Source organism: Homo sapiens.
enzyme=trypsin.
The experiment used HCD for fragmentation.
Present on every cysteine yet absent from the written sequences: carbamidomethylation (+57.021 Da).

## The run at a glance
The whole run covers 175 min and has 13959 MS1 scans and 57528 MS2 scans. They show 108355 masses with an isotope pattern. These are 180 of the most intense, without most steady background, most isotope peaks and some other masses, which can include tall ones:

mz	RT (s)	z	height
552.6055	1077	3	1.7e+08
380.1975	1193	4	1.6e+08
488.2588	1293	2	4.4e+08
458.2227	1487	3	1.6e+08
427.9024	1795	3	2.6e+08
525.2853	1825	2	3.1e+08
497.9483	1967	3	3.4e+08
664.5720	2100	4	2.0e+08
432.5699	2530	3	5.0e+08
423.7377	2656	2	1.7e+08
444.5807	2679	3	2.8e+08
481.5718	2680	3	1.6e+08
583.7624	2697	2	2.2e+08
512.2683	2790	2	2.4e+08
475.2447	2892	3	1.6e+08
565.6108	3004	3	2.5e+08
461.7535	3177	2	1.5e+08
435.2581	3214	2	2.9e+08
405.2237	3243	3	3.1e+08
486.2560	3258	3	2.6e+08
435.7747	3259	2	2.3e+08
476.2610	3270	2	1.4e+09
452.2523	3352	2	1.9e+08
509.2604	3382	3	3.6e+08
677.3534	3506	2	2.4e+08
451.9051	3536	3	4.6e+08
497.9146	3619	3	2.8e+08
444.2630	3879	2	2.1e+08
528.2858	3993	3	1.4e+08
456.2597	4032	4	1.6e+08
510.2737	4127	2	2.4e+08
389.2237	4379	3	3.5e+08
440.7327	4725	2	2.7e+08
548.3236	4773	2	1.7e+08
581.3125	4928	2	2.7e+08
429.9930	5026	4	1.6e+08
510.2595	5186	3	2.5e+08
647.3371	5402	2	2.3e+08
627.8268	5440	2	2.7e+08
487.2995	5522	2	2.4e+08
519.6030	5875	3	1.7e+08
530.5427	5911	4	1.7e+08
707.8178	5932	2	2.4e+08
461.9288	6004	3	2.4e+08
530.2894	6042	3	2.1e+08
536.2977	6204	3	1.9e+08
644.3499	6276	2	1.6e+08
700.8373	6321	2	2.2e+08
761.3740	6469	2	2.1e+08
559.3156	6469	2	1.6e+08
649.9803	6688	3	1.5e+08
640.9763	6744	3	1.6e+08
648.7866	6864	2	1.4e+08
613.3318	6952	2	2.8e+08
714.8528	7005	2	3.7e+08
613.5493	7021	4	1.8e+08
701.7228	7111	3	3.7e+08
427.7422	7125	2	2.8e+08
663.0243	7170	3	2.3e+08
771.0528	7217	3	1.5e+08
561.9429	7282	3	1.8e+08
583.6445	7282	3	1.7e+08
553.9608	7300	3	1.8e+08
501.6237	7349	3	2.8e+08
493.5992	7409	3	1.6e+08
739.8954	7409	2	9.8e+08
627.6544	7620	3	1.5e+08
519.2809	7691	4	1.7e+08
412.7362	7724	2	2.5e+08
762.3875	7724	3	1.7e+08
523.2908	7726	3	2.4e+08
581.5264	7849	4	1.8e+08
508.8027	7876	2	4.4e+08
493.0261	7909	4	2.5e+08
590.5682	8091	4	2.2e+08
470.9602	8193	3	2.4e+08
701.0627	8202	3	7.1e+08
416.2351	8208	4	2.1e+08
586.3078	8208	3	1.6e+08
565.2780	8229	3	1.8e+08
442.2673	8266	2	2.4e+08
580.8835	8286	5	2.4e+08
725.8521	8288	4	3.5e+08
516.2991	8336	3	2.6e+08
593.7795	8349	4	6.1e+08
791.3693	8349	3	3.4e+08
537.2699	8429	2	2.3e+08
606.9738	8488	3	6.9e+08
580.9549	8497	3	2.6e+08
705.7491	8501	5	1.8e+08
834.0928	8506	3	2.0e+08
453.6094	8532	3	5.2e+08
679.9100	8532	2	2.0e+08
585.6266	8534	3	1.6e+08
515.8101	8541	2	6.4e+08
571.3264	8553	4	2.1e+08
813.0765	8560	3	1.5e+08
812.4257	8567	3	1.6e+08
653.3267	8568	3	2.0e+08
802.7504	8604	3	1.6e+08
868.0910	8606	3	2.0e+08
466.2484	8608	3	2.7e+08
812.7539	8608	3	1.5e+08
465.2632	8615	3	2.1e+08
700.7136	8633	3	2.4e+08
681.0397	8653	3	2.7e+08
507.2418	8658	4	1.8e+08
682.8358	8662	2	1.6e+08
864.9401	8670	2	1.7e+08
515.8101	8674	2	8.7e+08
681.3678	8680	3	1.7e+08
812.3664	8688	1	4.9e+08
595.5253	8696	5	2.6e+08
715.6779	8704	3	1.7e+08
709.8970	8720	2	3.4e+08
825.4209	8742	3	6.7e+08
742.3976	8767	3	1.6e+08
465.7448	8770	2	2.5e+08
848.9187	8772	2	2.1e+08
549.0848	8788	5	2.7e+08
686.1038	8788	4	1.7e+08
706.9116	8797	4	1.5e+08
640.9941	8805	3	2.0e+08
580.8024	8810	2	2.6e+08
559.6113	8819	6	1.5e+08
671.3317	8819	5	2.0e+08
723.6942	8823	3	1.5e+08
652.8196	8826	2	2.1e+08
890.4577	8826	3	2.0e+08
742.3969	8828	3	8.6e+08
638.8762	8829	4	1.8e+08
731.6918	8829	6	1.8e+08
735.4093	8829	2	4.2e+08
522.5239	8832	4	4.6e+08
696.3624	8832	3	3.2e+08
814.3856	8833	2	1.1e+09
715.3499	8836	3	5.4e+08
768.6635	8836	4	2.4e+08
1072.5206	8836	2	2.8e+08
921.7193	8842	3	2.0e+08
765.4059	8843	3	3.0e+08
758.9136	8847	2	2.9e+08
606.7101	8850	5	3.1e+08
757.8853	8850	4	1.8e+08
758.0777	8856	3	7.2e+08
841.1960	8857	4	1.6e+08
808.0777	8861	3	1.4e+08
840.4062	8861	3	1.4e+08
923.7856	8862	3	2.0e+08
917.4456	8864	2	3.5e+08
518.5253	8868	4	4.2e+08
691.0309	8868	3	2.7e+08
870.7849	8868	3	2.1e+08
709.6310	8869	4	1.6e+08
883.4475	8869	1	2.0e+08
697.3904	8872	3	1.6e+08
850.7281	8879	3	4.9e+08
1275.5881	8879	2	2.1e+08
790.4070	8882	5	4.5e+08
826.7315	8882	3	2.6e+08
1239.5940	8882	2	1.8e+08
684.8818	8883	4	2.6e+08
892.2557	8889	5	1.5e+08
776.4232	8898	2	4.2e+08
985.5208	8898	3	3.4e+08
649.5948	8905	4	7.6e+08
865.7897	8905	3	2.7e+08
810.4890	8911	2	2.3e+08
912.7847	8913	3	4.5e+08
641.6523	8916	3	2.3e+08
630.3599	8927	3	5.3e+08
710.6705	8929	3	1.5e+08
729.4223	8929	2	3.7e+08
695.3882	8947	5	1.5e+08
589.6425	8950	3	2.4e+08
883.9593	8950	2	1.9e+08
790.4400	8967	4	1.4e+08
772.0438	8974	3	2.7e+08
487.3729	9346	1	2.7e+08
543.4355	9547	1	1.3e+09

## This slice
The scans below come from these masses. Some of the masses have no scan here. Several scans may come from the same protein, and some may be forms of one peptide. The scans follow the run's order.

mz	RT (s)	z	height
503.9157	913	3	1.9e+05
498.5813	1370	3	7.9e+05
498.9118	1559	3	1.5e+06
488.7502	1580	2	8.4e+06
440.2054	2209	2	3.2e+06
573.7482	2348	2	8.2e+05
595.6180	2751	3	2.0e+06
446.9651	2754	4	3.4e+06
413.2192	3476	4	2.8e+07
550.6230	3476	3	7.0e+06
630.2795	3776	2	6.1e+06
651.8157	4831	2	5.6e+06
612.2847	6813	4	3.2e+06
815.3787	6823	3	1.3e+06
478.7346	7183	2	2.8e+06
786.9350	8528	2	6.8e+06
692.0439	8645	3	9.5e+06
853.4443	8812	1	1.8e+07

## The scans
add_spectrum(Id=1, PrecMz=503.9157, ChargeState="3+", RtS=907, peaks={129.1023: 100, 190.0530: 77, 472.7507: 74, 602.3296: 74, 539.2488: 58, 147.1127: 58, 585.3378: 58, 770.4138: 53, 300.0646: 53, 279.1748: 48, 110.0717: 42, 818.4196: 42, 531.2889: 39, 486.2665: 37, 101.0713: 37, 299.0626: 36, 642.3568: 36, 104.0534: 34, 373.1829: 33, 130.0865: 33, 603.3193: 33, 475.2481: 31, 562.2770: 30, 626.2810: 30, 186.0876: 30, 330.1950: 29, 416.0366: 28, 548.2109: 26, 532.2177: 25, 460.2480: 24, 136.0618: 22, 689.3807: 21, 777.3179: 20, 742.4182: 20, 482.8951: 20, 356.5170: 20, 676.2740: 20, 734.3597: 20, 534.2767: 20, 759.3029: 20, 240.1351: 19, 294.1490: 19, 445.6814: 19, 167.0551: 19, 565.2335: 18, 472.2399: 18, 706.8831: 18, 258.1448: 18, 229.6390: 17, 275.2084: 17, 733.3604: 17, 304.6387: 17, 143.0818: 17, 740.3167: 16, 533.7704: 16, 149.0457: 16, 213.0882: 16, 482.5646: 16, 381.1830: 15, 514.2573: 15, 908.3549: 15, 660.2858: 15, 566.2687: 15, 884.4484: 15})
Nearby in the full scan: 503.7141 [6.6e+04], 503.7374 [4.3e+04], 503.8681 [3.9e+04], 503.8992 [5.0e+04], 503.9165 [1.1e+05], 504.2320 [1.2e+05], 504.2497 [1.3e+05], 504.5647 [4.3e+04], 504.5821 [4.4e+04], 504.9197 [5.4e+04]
Peak identities:
- 147.11: y1 +K
- 294.15: y2 +M(ox)
- 381.18: y3 +S
- 539.25: y5 +GT
- 626.28: y6 +S
- 740.32: y7 +N
- 373.18: b3 +TDR
- 486.27: b4 +I
- 585.34: b5 +V
- 642.36: b6 +G
- 770.41: b7 +Q
- 129.10: y1-H2O
- 130.09: y1-NH3
- 475.25: y5-CH4SO
- 304.64: y6-H2O^2+
- 742.42: a7
- 101.07: imm. Q
- 104.05: imm. M
Candidate: TDRIVGQNSGTSM(ox)K, 99%
Probable co-eluting peptide: REM(ox)DQTMAANAQK [z=3] - y4 460.25, y5 531.29, b4 548.21, y6 602.33, b5 676.27, y7 733.36, b6 777.32, b7 908.35

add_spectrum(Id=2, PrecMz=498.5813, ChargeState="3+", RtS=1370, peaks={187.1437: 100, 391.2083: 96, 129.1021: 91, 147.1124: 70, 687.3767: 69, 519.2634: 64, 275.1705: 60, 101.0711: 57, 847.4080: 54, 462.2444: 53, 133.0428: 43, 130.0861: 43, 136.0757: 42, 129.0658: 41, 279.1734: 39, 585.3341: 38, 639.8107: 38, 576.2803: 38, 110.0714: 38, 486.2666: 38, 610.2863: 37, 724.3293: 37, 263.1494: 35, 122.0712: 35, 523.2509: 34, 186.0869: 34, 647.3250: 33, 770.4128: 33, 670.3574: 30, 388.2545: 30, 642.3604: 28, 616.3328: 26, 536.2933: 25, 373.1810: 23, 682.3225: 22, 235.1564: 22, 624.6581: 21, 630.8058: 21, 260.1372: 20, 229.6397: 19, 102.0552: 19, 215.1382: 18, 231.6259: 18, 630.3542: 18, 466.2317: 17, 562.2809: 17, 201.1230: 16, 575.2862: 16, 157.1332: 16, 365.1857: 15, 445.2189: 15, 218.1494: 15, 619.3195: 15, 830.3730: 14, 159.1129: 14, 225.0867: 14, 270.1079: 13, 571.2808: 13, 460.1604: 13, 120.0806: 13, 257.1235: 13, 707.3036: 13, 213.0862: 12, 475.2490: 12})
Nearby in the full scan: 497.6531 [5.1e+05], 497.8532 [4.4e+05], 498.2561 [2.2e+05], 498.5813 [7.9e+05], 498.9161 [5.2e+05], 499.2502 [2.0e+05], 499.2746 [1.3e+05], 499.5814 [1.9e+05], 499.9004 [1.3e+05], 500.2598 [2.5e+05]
Compared with scan 1, this peptide measures about 16.00 Da lighter. Shared peaks include that scan's b3, b4, b5, b6, b7 and y1. Moved by the same mass: scan 1's y3 to 365.19, y5 to 523.25, y6 to 610.29, y7 to 724.33.
Peak identities:
- 147.11: y1 +K
- 365.19: y3 +SM
- 466.23: y4 +T
- 523.25: y5 +G
- 610.29: y6 +S
- 724.33: y7 +N
- 373.18: b3 +TDR
- 486.27: b4 +I
- 585.33: b5 +V
- 642.36: b6 +G
- 770.41: b7 +Q
- 129.10: y1-H2O
- 130.09: y1-NH3
- 707.30: y7-NH3
- 101.07: imm. Q
Candidate: TDRIVGQNSGTSMK, 99%

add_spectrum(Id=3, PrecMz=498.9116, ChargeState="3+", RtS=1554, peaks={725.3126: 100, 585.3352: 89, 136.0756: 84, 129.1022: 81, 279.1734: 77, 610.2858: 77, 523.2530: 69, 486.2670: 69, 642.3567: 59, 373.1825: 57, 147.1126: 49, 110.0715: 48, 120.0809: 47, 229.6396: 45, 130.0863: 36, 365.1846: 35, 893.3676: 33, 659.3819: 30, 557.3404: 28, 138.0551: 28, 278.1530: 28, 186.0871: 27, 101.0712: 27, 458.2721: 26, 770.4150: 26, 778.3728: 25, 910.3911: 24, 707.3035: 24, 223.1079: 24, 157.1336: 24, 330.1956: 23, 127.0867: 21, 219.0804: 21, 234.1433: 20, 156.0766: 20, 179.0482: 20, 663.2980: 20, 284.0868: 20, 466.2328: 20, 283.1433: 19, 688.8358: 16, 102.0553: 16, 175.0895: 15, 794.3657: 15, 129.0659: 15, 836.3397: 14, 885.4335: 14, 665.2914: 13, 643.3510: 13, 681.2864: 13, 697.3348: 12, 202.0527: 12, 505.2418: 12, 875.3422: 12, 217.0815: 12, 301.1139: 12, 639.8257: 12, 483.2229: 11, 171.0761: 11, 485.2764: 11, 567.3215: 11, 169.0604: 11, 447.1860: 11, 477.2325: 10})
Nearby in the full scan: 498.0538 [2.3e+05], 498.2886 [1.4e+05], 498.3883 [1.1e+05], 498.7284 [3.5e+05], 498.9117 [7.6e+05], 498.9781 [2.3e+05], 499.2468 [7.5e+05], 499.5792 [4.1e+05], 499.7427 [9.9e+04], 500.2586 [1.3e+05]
Compared with scan 2, the neutral mass is about 0.99 Da heavier. Recurring here: that scan's b5, b6, b7, y1, y3, y4, y5 and y6. Shifted by that mass: that scan's y7 to 725.31.
Peak identities:
- 147.11: y1 +K
- 278.15: y2 +M
- 365.18: y3 +S
- 466.23: y4 +T
- 523.25: y5 +G
- 610.29: y6 +S
- 725.31: y7 +N(deam)
- 910.39: y9 +GQ
- 639.83: y12^2+ +RIV
- 697.33: y13^2+ +D
- 217.08: b2 +TD
- 373.18: b3 +R
- 486.27: b4 +I
- 585.34: b5 +V
- 642.36: b6 +G
- 770.42: b7 +Q
- 885.43: b8 +N(deam)
- 129.10: y1-H2O
- 130.09: y1-NH3
- 707.30: y7-H2O
- 836.34: y8-NH3
- 893.37: y9-NH3
- 447.19: y9-NH3^2+
- 567.32: b5-H2O
- 458.27: a4
- 557.34: a5
- 186.09: internal-GQ
- 219.08: internal-SM
- 301.11: internal-GQN(deam)
- 101.07: imm. Q
Candidate: TDRIVGQN(deam)SGTSMK, 99%

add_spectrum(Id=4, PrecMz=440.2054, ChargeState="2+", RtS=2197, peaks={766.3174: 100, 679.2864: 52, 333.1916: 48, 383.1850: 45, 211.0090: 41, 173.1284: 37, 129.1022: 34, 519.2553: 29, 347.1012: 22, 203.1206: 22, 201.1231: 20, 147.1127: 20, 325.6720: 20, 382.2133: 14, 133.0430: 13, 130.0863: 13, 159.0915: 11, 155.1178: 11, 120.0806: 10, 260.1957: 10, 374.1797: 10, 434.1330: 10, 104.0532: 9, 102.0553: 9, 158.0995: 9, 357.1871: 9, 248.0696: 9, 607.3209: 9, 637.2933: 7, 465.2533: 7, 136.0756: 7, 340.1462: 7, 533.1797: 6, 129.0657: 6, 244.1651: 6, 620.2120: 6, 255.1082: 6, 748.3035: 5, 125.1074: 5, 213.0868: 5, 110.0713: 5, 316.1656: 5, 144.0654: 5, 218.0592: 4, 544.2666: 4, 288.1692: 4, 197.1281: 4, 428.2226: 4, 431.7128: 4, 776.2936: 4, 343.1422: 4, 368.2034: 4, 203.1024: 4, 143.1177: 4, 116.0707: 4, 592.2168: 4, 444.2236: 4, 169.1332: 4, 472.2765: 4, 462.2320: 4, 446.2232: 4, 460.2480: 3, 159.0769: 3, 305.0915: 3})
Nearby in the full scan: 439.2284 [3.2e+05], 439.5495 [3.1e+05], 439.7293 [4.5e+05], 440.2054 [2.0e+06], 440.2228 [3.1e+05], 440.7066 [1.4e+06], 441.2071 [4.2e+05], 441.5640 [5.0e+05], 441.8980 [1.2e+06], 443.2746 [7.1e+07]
Peak identities:
- 147.11: y1 +K
- 333.19: y2 +W
- 462.23: y3 +E
- 519.26: y4 +G
- 679.29: y5 +C
- 340.15: y5^2+
- 766.32: y6 +S
- 201.12: b2 +LS
- 129.10: y1-H2O
- 130.09: y1-NH3
- 316.17: y2-NH3
- 444.22: y3-H2O
- 748.30: y6-H2O
- 343.14: b3-H2O
- 173.13: a2
- 218.06: internal-CG
- 248.07: internal-SC
- 305.09: internal-SCG
- 347.10: internal-CGE
- 434.13: internal-SCGE
- 533.18: internal-CGEW
- 102.06: imm. E
- 133.04: imm. C(cam)
- 159.09: imm. W
Candidate: LSCGEWK, 99%

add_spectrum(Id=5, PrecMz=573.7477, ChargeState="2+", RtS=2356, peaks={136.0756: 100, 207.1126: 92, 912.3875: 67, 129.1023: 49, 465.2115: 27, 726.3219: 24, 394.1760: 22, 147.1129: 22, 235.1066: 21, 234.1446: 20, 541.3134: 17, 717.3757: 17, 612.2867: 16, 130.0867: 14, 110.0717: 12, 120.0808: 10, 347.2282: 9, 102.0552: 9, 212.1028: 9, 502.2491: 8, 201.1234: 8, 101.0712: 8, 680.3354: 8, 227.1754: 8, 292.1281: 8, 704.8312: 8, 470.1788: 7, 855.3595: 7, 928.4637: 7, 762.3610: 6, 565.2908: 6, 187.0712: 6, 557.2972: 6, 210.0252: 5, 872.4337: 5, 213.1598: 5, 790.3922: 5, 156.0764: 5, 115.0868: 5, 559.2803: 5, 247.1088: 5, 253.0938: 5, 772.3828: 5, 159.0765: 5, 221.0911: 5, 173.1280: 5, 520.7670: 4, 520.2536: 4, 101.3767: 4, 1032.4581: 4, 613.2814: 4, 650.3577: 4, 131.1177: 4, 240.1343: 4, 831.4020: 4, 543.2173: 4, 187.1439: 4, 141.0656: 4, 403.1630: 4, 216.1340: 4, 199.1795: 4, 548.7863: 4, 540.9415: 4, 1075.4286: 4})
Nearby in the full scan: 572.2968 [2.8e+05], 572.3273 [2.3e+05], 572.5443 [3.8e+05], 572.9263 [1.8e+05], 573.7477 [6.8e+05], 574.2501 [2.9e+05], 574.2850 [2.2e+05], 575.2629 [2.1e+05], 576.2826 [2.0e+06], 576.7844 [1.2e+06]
Peak identities:
- 147.11: y1 +K
- 234.14: y2 +S
- 394.18: y3 +C
- 465.21: y4 +A
- 612.29: y5 +F
- 726.32: y6 +N
- 855.36: y7 +E
- 912.39: y8 +G
- 235.11: b2 +AY
- 292.13: b3 +G
- 129.10: y1-H2O
- 130.09: y1-NH3
- 216.13: y2-H2O
- 403.16: b4-H2O
- 207.11: a2
- 159.08: internal-GE-CO
- 187.07: internal-GE
- 221.09: internal-YG
- 102.06: imm. E
- 120.08: imm. F
- 136.08: imm. Y
Candidate: AYGENFACSK, 99%

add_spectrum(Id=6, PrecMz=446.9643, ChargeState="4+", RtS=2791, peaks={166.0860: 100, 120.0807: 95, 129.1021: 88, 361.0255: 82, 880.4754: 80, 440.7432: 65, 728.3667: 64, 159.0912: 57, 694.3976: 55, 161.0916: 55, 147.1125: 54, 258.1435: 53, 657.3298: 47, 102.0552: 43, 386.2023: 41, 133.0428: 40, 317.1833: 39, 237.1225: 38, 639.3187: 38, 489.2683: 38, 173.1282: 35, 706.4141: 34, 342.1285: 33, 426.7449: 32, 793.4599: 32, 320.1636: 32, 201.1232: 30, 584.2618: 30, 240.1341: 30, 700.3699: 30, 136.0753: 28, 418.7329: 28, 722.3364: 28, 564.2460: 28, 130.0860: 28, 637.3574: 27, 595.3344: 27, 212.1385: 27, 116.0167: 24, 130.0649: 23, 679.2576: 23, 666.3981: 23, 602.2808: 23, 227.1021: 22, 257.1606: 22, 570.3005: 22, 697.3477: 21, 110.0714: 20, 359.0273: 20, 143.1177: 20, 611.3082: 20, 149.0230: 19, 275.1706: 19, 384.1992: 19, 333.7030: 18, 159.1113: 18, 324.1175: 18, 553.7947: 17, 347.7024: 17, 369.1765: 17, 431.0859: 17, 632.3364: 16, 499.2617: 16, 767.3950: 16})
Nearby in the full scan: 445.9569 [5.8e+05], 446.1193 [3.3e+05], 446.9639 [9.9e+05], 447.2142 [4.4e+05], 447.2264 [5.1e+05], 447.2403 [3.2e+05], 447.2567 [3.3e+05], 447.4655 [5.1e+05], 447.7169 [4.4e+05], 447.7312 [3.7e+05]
Peak identities:
- 147.11: y1 +K
- 275.17: y2 +Q
- 564.25: y4 +CE
- 201.12: b2 +IS
- 595.33: b5 +TRH
- 694.40: b6 +V
- 347.70: b6^2+
- 880.48: b7 +W
- 440.74: b7^2+
- 489.27: b8^2+ +P
- 553.79: b9^2+ +E
- 611.31: b10^2+ +D
- 129.10: y1-H2O
- 130.09: y1-NH3
- 257.16: y2-H2O
- 258.14: y2-NH3
- 386.20: y3-H2O
- 173.13: a2
- 324.12: internal-PED-H2O
- 342.13: internal-PED
- 102.06: imm. E
- 110.07: imm. H
- 133.04: imm. C(cam)
- 159.09: imm. W
Candidate: ISTRHVWPEDCEQK, 99%

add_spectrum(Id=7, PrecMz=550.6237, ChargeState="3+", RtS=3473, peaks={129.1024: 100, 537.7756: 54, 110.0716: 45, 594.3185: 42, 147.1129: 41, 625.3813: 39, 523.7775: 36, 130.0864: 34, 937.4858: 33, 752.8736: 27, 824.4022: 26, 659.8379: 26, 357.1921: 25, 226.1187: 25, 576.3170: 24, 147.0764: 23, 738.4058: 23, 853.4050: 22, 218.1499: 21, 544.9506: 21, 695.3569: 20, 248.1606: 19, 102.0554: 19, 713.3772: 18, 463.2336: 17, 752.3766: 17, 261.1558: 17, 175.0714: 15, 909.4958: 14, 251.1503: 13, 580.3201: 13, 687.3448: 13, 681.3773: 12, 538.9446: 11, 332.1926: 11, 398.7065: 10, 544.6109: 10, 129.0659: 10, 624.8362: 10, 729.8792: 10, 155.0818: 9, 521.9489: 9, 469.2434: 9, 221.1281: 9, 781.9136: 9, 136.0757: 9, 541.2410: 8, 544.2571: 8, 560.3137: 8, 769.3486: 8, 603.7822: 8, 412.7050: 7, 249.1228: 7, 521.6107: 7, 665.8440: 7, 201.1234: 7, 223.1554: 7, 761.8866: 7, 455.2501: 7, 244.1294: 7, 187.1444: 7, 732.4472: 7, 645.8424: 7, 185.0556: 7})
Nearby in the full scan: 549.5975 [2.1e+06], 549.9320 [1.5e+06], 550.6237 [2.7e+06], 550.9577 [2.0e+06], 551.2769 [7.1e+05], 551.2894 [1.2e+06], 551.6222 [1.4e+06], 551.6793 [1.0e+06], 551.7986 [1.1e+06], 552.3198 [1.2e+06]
Peak identities:
- 147.11: y1 +K
- 261.16: y2 +N
- 332.19: y3 +A
- 463.23: y4 +M
- 576.32: y5 +L
- 713.38: y6 +H
- 357.19: y6^2+
- 560.31: y9^2+ +RHL
- 624.84: y10^2+ +E
- 681.38: y11^2+ +L
- 738.41: y12^2+ +N
- 781.91: y13^2+ +S
- 521.61: y13^3+
- 175.07: b2 +SS
- 687.34: b6
- 824.40: b7 +H
- 412.71: b7^2+
- 937.49: b8 +L
- 469.24: b8^2+
- 537.78: b9^2+ +H
- 594.32: b10^2+ +L
- 659.84: b11^2+ +M
- 695.36: b12^2+ +A
- 752.38: b13^2+ +N
- 129.10: y1-H2O
- 130.09: y1-NH3
- 244.13: y2-NH3
- 729.88: y12-NH3^2+
- 147.08: a2
- 909.50: a8
- 544.95: precursor-NH3^3+
- 223.16: internal-HL-CO
- 251.15: internal-HL
- 102.06: imm. E
- 110.07: imm. H
- 521.95: y13^3+ 13C
- 752.87: b13^2+ 13C
Candidate: SSNLERHLHLMANK, 99%

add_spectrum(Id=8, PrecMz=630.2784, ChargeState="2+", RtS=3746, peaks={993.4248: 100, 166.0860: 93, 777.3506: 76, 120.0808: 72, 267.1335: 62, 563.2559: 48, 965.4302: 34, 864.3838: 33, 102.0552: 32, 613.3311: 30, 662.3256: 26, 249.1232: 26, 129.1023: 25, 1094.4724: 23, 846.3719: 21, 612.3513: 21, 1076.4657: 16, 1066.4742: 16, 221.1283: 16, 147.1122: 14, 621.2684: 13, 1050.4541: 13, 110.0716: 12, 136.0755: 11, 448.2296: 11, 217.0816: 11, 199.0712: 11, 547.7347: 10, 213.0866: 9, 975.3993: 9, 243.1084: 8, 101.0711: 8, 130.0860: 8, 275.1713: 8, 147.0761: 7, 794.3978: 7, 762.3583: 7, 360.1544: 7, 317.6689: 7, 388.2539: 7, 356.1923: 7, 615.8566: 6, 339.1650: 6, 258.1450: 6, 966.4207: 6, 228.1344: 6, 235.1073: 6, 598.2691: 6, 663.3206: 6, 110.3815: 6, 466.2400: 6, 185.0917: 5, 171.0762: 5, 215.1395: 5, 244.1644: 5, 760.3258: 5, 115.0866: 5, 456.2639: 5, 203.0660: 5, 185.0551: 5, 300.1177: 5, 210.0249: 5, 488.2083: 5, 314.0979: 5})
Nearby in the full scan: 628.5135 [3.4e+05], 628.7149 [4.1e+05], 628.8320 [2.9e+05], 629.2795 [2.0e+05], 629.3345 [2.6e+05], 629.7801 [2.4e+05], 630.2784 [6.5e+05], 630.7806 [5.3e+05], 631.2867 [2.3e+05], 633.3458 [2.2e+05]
Peak identities:
- 166.09: y1 +F
- 267.13: y2 +T
- 448.23: b3 +RYQ
- 563.26: b4 +D
- 662.33: b5 +V
- 777.35: b6 +D
- 864.38: b7 +S
- 993.42: b8 +E
- 1094.47: b9 +T
- 547.73: b9^2+
- 249.12: y2-H2O
- 760.33: b6-NH3
- 846.37: b7-H2O
- 488.21: b8-H2O^2+
- 1076.47: b9-H2O
- 965.43: a8
- 1066.47: a9
- 621.27: precursor-H2O^2+
- 185.06: internal-DS-H2O
- 199.07: internal-SE-H2O
- 203.07: internal-DS
- 217.08: internal-SE
- 101.07: imm. Q
- 102.06: imm. E
- 120.08: imm. F
- 136.08: imm. Y
Candidate: RYQDVDSETF, 99%

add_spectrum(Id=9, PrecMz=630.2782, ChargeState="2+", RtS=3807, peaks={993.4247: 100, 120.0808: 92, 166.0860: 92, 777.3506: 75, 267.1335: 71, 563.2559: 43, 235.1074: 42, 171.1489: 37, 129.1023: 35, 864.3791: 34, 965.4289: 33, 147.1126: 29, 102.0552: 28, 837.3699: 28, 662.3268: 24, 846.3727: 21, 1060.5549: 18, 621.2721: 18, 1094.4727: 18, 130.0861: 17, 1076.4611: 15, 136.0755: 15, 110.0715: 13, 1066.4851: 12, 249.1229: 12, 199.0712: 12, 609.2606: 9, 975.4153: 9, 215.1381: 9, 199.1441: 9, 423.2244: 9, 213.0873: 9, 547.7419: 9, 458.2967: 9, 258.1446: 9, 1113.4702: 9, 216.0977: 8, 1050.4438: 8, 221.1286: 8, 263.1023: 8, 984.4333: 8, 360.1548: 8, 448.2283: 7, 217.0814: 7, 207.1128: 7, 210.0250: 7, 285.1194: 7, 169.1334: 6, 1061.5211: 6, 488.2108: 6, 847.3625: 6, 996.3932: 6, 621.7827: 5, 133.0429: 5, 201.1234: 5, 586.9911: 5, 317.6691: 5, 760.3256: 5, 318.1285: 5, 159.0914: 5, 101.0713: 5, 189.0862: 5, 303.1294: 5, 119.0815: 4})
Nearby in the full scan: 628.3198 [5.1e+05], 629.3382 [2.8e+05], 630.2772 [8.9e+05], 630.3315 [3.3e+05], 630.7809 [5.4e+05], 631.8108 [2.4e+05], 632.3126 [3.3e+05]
Same precursor as scan 8. The peaks in common include that scan's b5, b6, b7, b8, b9, b9^2+, y1 and y2.
Peak identities:
- 166.09: y1 +F
- 267.13: y2 +T
- 448.23: b3 +RYQ
- 563.26: b4 +D
- 662.33: b5 +V
- 777.35: b6 +D
- 864.38: b7 +S
- 993.42: b8 +E
- 1094.47: b9 +T
- 547.74: b9^2+
- 249.12: y2-H2O
- 760.33: b6-NH3
- 846.37: b7-H2O
- 847.36: b7-NH3
- 975.42: b8-H2O
- 488.21: b8-H2O^2+
- 1076.46: b9-H2O
- 965.43: a8
- 621.27: precursor-H2O^2+
- 189.09: internal-SE-CO
- 199.07: internal-SE-H2O
- 217.08: internal-SE
- 318.13: internal-SET
- 101.07: imm. Q
- 102.06: imm. E
- 120.08: imm. F
- 136.08: imm. Y
Candidate: RYQDVDSETF, 99%

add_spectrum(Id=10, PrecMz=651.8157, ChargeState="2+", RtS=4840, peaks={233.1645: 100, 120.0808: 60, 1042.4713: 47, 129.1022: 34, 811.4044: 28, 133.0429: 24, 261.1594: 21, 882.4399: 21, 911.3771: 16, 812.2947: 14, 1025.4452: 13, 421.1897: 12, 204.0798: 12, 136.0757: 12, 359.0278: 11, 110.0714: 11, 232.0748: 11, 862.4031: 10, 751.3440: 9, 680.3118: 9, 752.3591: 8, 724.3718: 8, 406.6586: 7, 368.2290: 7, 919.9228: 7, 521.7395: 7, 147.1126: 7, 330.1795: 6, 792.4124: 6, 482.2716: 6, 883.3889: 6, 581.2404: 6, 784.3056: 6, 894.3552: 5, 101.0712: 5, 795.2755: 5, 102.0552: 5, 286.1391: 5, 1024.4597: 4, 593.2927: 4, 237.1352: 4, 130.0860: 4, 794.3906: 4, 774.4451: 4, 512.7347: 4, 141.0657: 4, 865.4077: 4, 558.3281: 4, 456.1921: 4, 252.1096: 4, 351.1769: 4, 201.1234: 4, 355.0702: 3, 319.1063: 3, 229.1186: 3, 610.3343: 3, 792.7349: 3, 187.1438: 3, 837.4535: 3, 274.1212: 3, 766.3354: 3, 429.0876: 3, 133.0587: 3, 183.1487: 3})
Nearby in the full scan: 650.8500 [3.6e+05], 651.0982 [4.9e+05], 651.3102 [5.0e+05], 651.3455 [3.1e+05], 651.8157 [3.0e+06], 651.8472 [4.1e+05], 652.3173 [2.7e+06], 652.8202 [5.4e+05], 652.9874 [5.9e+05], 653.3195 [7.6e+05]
Peak identities:
- 368.23: y3 +HVL
- 482.27: y4 +N
- 610.33: y5 +Q
- 724.37: y6 +N
- 811.40: y7 +S
- 882.44: y8 +A
- 1042.47: y9 +C
- 521.74: y9^2+
- 261.16: b2 +FI
- 421.19: b3 +C
- 865.41: y8-NH3
- 1024.46: y9-H2O
- 1025.45: y9-NH3
- 512.73: y9-H2O^2+
- 233.16: a2
- 204.08: internal-CA-CO
- 232.07: internal-CA
- 237.14: internal-HV
- 252.11: internal-NH
- 274.12: internal-IC
- 319.11: internal-CAS
- 351.18: internal-NHV
- 101.07: imm. Q
- 110.07: imm. H
- 120.08: imm. F
- 133.04: imm. C(cam)
Candidate: FICASNQNHVL, 99%

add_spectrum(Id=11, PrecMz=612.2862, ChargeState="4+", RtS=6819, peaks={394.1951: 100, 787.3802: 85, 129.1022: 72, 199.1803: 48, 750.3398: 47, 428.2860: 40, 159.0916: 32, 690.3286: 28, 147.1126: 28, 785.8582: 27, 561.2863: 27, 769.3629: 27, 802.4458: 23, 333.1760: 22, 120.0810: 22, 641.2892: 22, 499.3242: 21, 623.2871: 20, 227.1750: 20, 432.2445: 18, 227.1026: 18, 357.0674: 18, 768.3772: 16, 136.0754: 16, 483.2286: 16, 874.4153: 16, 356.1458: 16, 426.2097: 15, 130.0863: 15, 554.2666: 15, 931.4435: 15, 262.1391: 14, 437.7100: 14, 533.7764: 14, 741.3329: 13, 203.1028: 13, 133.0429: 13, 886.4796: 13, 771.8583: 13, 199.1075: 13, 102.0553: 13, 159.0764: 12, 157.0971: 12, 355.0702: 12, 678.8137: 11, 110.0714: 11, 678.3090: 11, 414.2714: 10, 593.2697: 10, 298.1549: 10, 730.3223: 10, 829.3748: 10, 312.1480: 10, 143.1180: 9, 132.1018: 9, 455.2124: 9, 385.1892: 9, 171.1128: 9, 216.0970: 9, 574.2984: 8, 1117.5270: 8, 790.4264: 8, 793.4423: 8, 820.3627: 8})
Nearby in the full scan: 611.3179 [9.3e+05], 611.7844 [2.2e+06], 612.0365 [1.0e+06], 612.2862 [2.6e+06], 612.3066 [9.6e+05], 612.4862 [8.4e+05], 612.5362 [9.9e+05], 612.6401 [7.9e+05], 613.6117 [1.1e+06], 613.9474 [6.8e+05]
Peak identities:
- 147.11: y1 +K
- 262.14: y2 +D
- 333.18: y3 +A
- 432.24: y4 +V
- 561.29: y5 +E
- 690.33: y6 +E
- 787.38: y7 +P
- 394.20: y7^2+
- 874.42: y8 +S
- 437.71: y8^2+
- 593.27: b4
- 533.78: b8^2+
- 678.31: b10^2+ +CE
- 750.34: b12^2+ +SG
- 785.86: b13^2+ +A
- 829.37: b14^2+ +S
- 129.10: y1-H2O
- 130.09: y1-NH3
- 385.19: y7-H2O^2+
- 298.15: b2-NH3
- 741.33: b12-H2O^2+
- 820.36: b14-H2O^2+
- 143.12: internal-VA-CO
- 159.08: internal-AS
- 171.11: internal-VA
- 199.11: internal-PE-CO
- 216.10: internal-SGA
- 227.10: internal-PE
- 356.15: internal-PEE
- 455.21: internal-PEEV
- 102.06: imm. E
- 120.08: imm. F
- 133.04: imm. C(cam)
- 136.08: imm. Y
- 159.09: imm. W
- 678.81: b10^2+ 13C
Candidate: KWYDARVFCESGASPEEVADK isolated at M+2, 99%

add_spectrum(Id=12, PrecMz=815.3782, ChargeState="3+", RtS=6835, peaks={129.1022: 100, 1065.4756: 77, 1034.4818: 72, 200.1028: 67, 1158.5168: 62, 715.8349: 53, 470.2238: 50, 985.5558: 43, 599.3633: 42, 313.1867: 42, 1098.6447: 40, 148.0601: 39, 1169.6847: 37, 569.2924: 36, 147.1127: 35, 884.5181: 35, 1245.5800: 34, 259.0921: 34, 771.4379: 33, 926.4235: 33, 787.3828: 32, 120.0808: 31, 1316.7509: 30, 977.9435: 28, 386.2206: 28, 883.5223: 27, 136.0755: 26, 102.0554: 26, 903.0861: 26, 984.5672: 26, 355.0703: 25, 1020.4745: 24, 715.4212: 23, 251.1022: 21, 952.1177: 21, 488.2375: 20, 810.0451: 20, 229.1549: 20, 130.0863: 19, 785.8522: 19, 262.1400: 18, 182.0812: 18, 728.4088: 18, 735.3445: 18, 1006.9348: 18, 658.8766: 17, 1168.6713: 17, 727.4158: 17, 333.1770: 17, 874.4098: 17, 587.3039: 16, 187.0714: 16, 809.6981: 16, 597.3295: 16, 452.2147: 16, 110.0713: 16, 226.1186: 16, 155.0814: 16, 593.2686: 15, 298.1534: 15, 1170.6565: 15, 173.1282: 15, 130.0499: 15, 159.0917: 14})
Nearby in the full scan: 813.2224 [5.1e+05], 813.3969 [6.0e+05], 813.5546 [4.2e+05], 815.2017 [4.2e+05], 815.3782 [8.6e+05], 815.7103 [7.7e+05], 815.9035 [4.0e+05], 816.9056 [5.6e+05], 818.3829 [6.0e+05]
Peak identities:
- 147.11: y1 +K
- 262.14: y2 +D
- 333.18: y3 +A
- 787.38: y7
- 874.41: y8 +S
- 926.42: y17^2+
- 1065.48: y19^2+ +YD
- 1158.52: y20^2+ +W
- 593.27: b4
- 785.85: b13^2+
- 1006.93: b17^2+
- 129.10: y1-H2O
- 130.09: y1-NH3
- 298.15: b2-NH3
- 809.70: precursor-NH3^3+
- 102.06: imm. E
- 120.08: imm. F
- 136.08: imm. Y
- 159.09: imm. W
Candidate: KWYDARVFCESGASPEEVADK, 90%

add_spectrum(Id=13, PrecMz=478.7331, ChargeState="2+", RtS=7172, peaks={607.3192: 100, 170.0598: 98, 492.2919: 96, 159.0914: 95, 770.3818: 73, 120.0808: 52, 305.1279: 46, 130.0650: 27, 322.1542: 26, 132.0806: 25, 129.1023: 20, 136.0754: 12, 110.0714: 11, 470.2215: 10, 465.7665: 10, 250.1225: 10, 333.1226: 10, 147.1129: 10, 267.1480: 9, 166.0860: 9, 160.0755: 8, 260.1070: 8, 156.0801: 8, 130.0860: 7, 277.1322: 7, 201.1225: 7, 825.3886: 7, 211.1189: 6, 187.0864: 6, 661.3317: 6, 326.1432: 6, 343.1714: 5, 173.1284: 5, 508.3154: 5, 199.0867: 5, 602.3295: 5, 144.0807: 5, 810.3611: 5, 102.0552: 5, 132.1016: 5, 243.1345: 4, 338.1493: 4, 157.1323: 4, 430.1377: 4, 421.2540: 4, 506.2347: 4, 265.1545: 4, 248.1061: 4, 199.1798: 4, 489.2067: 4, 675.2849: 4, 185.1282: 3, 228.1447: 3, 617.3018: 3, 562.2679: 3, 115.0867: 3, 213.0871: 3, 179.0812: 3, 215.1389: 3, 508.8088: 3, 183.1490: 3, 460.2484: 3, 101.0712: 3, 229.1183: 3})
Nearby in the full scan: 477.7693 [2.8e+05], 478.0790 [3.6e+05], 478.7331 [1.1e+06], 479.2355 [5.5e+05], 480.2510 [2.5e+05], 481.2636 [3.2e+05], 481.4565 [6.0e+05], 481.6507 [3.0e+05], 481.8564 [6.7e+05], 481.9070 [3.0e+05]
Peak identities:
- 166.09: y1 +F
- 265.15: y2 +V
- 421.25: y3 +R
- 492.29: y4 +A
- 607.32: y5 +D
- 770.38: y6 +Y
- 675.28: b5-NH3
- 338.15: b5-NH3^2+
- 322.15: a2
- 470.22: precursor-NH3^2+
- 228.14: internal-AR
- 343.17: internal-DAR
- 506.23: internal-YDAR
- 120.08: imm. F
- 136.08: imm. Y
- 159.09: imm. W
Candidate: WYDARVF, 99%

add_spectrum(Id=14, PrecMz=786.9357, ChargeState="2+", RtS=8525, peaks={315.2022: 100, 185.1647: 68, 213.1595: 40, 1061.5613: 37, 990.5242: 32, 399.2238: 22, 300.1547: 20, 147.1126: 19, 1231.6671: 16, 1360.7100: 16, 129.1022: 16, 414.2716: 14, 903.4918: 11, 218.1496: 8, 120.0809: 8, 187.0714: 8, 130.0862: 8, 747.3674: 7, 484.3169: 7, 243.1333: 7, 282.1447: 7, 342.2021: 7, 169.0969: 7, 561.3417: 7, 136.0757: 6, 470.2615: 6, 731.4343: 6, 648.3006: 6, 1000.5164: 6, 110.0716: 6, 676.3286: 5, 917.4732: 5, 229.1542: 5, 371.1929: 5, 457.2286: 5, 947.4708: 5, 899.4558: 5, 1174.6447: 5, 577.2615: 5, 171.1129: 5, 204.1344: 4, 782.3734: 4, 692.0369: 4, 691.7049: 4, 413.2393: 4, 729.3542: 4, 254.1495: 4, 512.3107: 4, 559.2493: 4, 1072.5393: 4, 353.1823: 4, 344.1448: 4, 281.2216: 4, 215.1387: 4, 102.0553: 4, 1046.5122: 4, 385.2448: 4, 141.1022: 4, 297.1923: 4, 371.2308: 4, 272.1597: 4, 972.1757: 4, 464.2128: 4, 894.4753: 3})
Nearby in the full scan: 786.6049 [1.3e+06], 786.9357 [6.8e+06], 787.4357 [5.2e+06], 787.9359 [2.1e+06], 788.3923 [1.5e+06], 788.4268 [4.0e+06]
Peak identities:
- 147.11: y1 +K
- 218.15: y2 +A
- 315.20: y3 +P
- 414.27: y4 +V
- 561.34: y5 +F
- 903.49: y9
- 990.52: y10 +S
- 1061.56: y11 +A
- 1174.64: y12 +L
- 1231.67: y13 +G
- 1360.71: y14 +E
- 213.16: b2 +VI
- 342.20: b3 +E
- 399.22: b4 +G
- 512.31: b5 +L
- 129.10: y1-H2O
- 130.09: y1-NH3
- 297.19: y3-H2O
- 185.16: a2
- 371.23: a4
- 141.10: internal-PA-CO
- 169.10: internal-PA
- 171.11: internal-GL
- 187.07: internal-EG
- 215.14: internal-IE-CO
- 243.13: internal-IE
- 254.15: internal-LAS-H2O
- 272.16: internal-LAS
- 282.14: internal-IEG-H2O
- 300.15: internal-IEG
- 371.19: internal-EGLA
- 413.24: internal-IEGL
- 102.06: imm. E
- 120.08: imm. F
Candidate: VIEGLASDGGLFVPAK, 99%

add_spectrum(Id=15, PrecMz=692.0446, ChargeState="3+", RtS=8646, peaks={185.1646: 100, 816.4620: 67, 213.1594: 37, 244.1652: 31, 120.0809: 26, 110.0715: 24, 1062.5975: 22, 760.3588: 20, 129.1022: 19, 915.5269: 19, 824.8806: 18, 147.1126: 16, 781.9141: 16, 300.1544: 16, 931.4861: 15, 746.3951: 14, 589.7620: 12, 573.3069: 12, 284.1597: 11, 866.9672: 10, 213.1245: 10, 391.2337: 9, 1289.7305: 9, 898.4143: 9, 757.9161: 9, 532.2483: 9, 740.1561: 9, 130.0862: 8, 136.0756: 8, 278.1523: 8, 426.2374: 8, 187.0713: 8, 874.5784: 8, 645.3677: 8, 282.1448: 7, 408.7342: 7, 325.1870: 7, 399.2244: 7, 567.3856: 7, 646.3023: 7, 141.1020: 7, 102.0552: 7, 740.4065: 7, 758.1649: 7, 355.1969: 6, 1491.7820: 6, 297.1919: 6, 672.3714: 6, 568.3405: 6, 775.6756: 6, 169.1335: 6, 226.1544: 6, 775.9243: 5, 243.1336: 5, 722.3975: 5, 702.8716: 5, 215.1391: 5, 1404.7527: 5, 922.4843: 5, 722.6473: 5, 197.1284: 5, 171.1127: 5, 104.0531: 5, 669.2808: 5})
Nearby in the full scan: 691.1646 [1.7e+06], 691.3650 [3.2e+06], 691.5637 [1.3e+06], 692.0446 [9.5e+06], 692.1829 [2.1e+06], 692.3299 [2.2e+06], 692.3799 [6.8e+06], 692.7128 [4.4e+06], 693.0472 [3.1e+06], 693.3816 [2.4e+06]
Relative to scan 14, the neutral mass is about 501.26 Da heavier. Shared peaks include that scan's b2, b4 and y1. Shifted by that mass: that scan's y3 to 816.46 (y7 here), y4 to 915.53 (y8 here), y5 to 1062.60 (y9 here), y9 to 1404.75 (y13 here), y10 to 1491.78 (y14 here).
Peak identities:
- 147.11: y1 +K
- 244.17: y2 +P
- 391.23: y3 +F
- 816.46: y7
- 408.73: y7^2+
- 915.53: y8 +V
- 1062.60: y9 +F
- 1289.73: y12 +GGL
- 645.37: y12^2+
- 1404.75: y13 +D
- 1491.78: y14 +S
- 746.40: y14^2+
- 781.91: y15^2+ +A
- 866.97: y17^2+ +GL
- 931.49: y18^2+ +E
- 213.16: b2 +VI
- 399.22: b4 +EG
- 129.10: y1-H2O
- 130.09: y1-NH3
- 226.15: y2-H2O
- 922.48: y18-H2O^2+
- 185.16: a2
- 169.13: internal-VP-CO
- 171.11: internal-GL
- 187.07: internal-EG
- 197.13: internal-VP
- 215.14: internal-IE-CO
- 243.13: internal-IE
- 282.14: internal-IEG-H2O
- 297.19: internal-PAK
- 300.15: internal-IEG
- 426.24: internal-PAKE
- 573.31: internal-PAKEF
- 102.06: imm. E
- 120.08: imm. F
Candidate: VIEGLASDGGLFVPAKEFPK, 99%

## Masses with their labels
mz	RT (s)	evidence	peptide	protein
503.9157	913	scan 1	TDRIVGQNSGTSM(ox)K	THNSL1
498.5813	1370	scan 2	TDRIVGQNSGTSMK	THNSL1
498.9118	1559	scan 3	TDRIVGQN(deam)SGTSMK	THNSL1
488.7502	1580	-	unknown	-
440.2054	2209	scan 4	LSCGEWK	THNSL1
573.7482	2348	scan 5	AYGENFACSK	THNSL1
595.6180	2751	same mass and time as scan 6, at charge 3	ISTRHVWPEDCEQK	THNSL1
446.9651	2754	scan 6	ISTRHVWPEDCEQK	THNSL1
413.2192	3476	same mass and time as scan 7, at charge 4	SSNLERHLHLMANK	THNSL1
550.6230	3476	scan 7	SSNLERHLHLMANK	THNSL1
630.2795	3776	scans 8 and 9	RYQDVDSETF	THNSL1
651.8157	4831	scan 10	FICASNQNHVL	THNSL1
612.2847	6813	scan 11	KWYDARVFCESGASPEEVADK isolated at M+2	THNSL1
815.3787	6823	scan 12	KWYDARVFCESGASPEEVADK	THNSL1
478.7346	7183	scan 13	WYDARVF	THNSL1
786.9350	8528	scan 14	VIEGLASDGGLFVPAK	THNSL1
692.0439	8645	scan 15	VIEGLASDGGLFVPAKEFPK	THNSL1
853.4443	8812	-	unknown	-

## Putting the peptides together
- Scans 1, 2, 3, 4, 5, 6, 7, 8, 9, 10, 11, 12, 13, 14 and 15: 11 peptides of Threonine synthase-like 1 (THNSL1, Q8IYQ7). These scans cover residues 170-183, 195-215, 222-245, 255-281, 317-326, 530-540 and 569-582 of its 743 residues.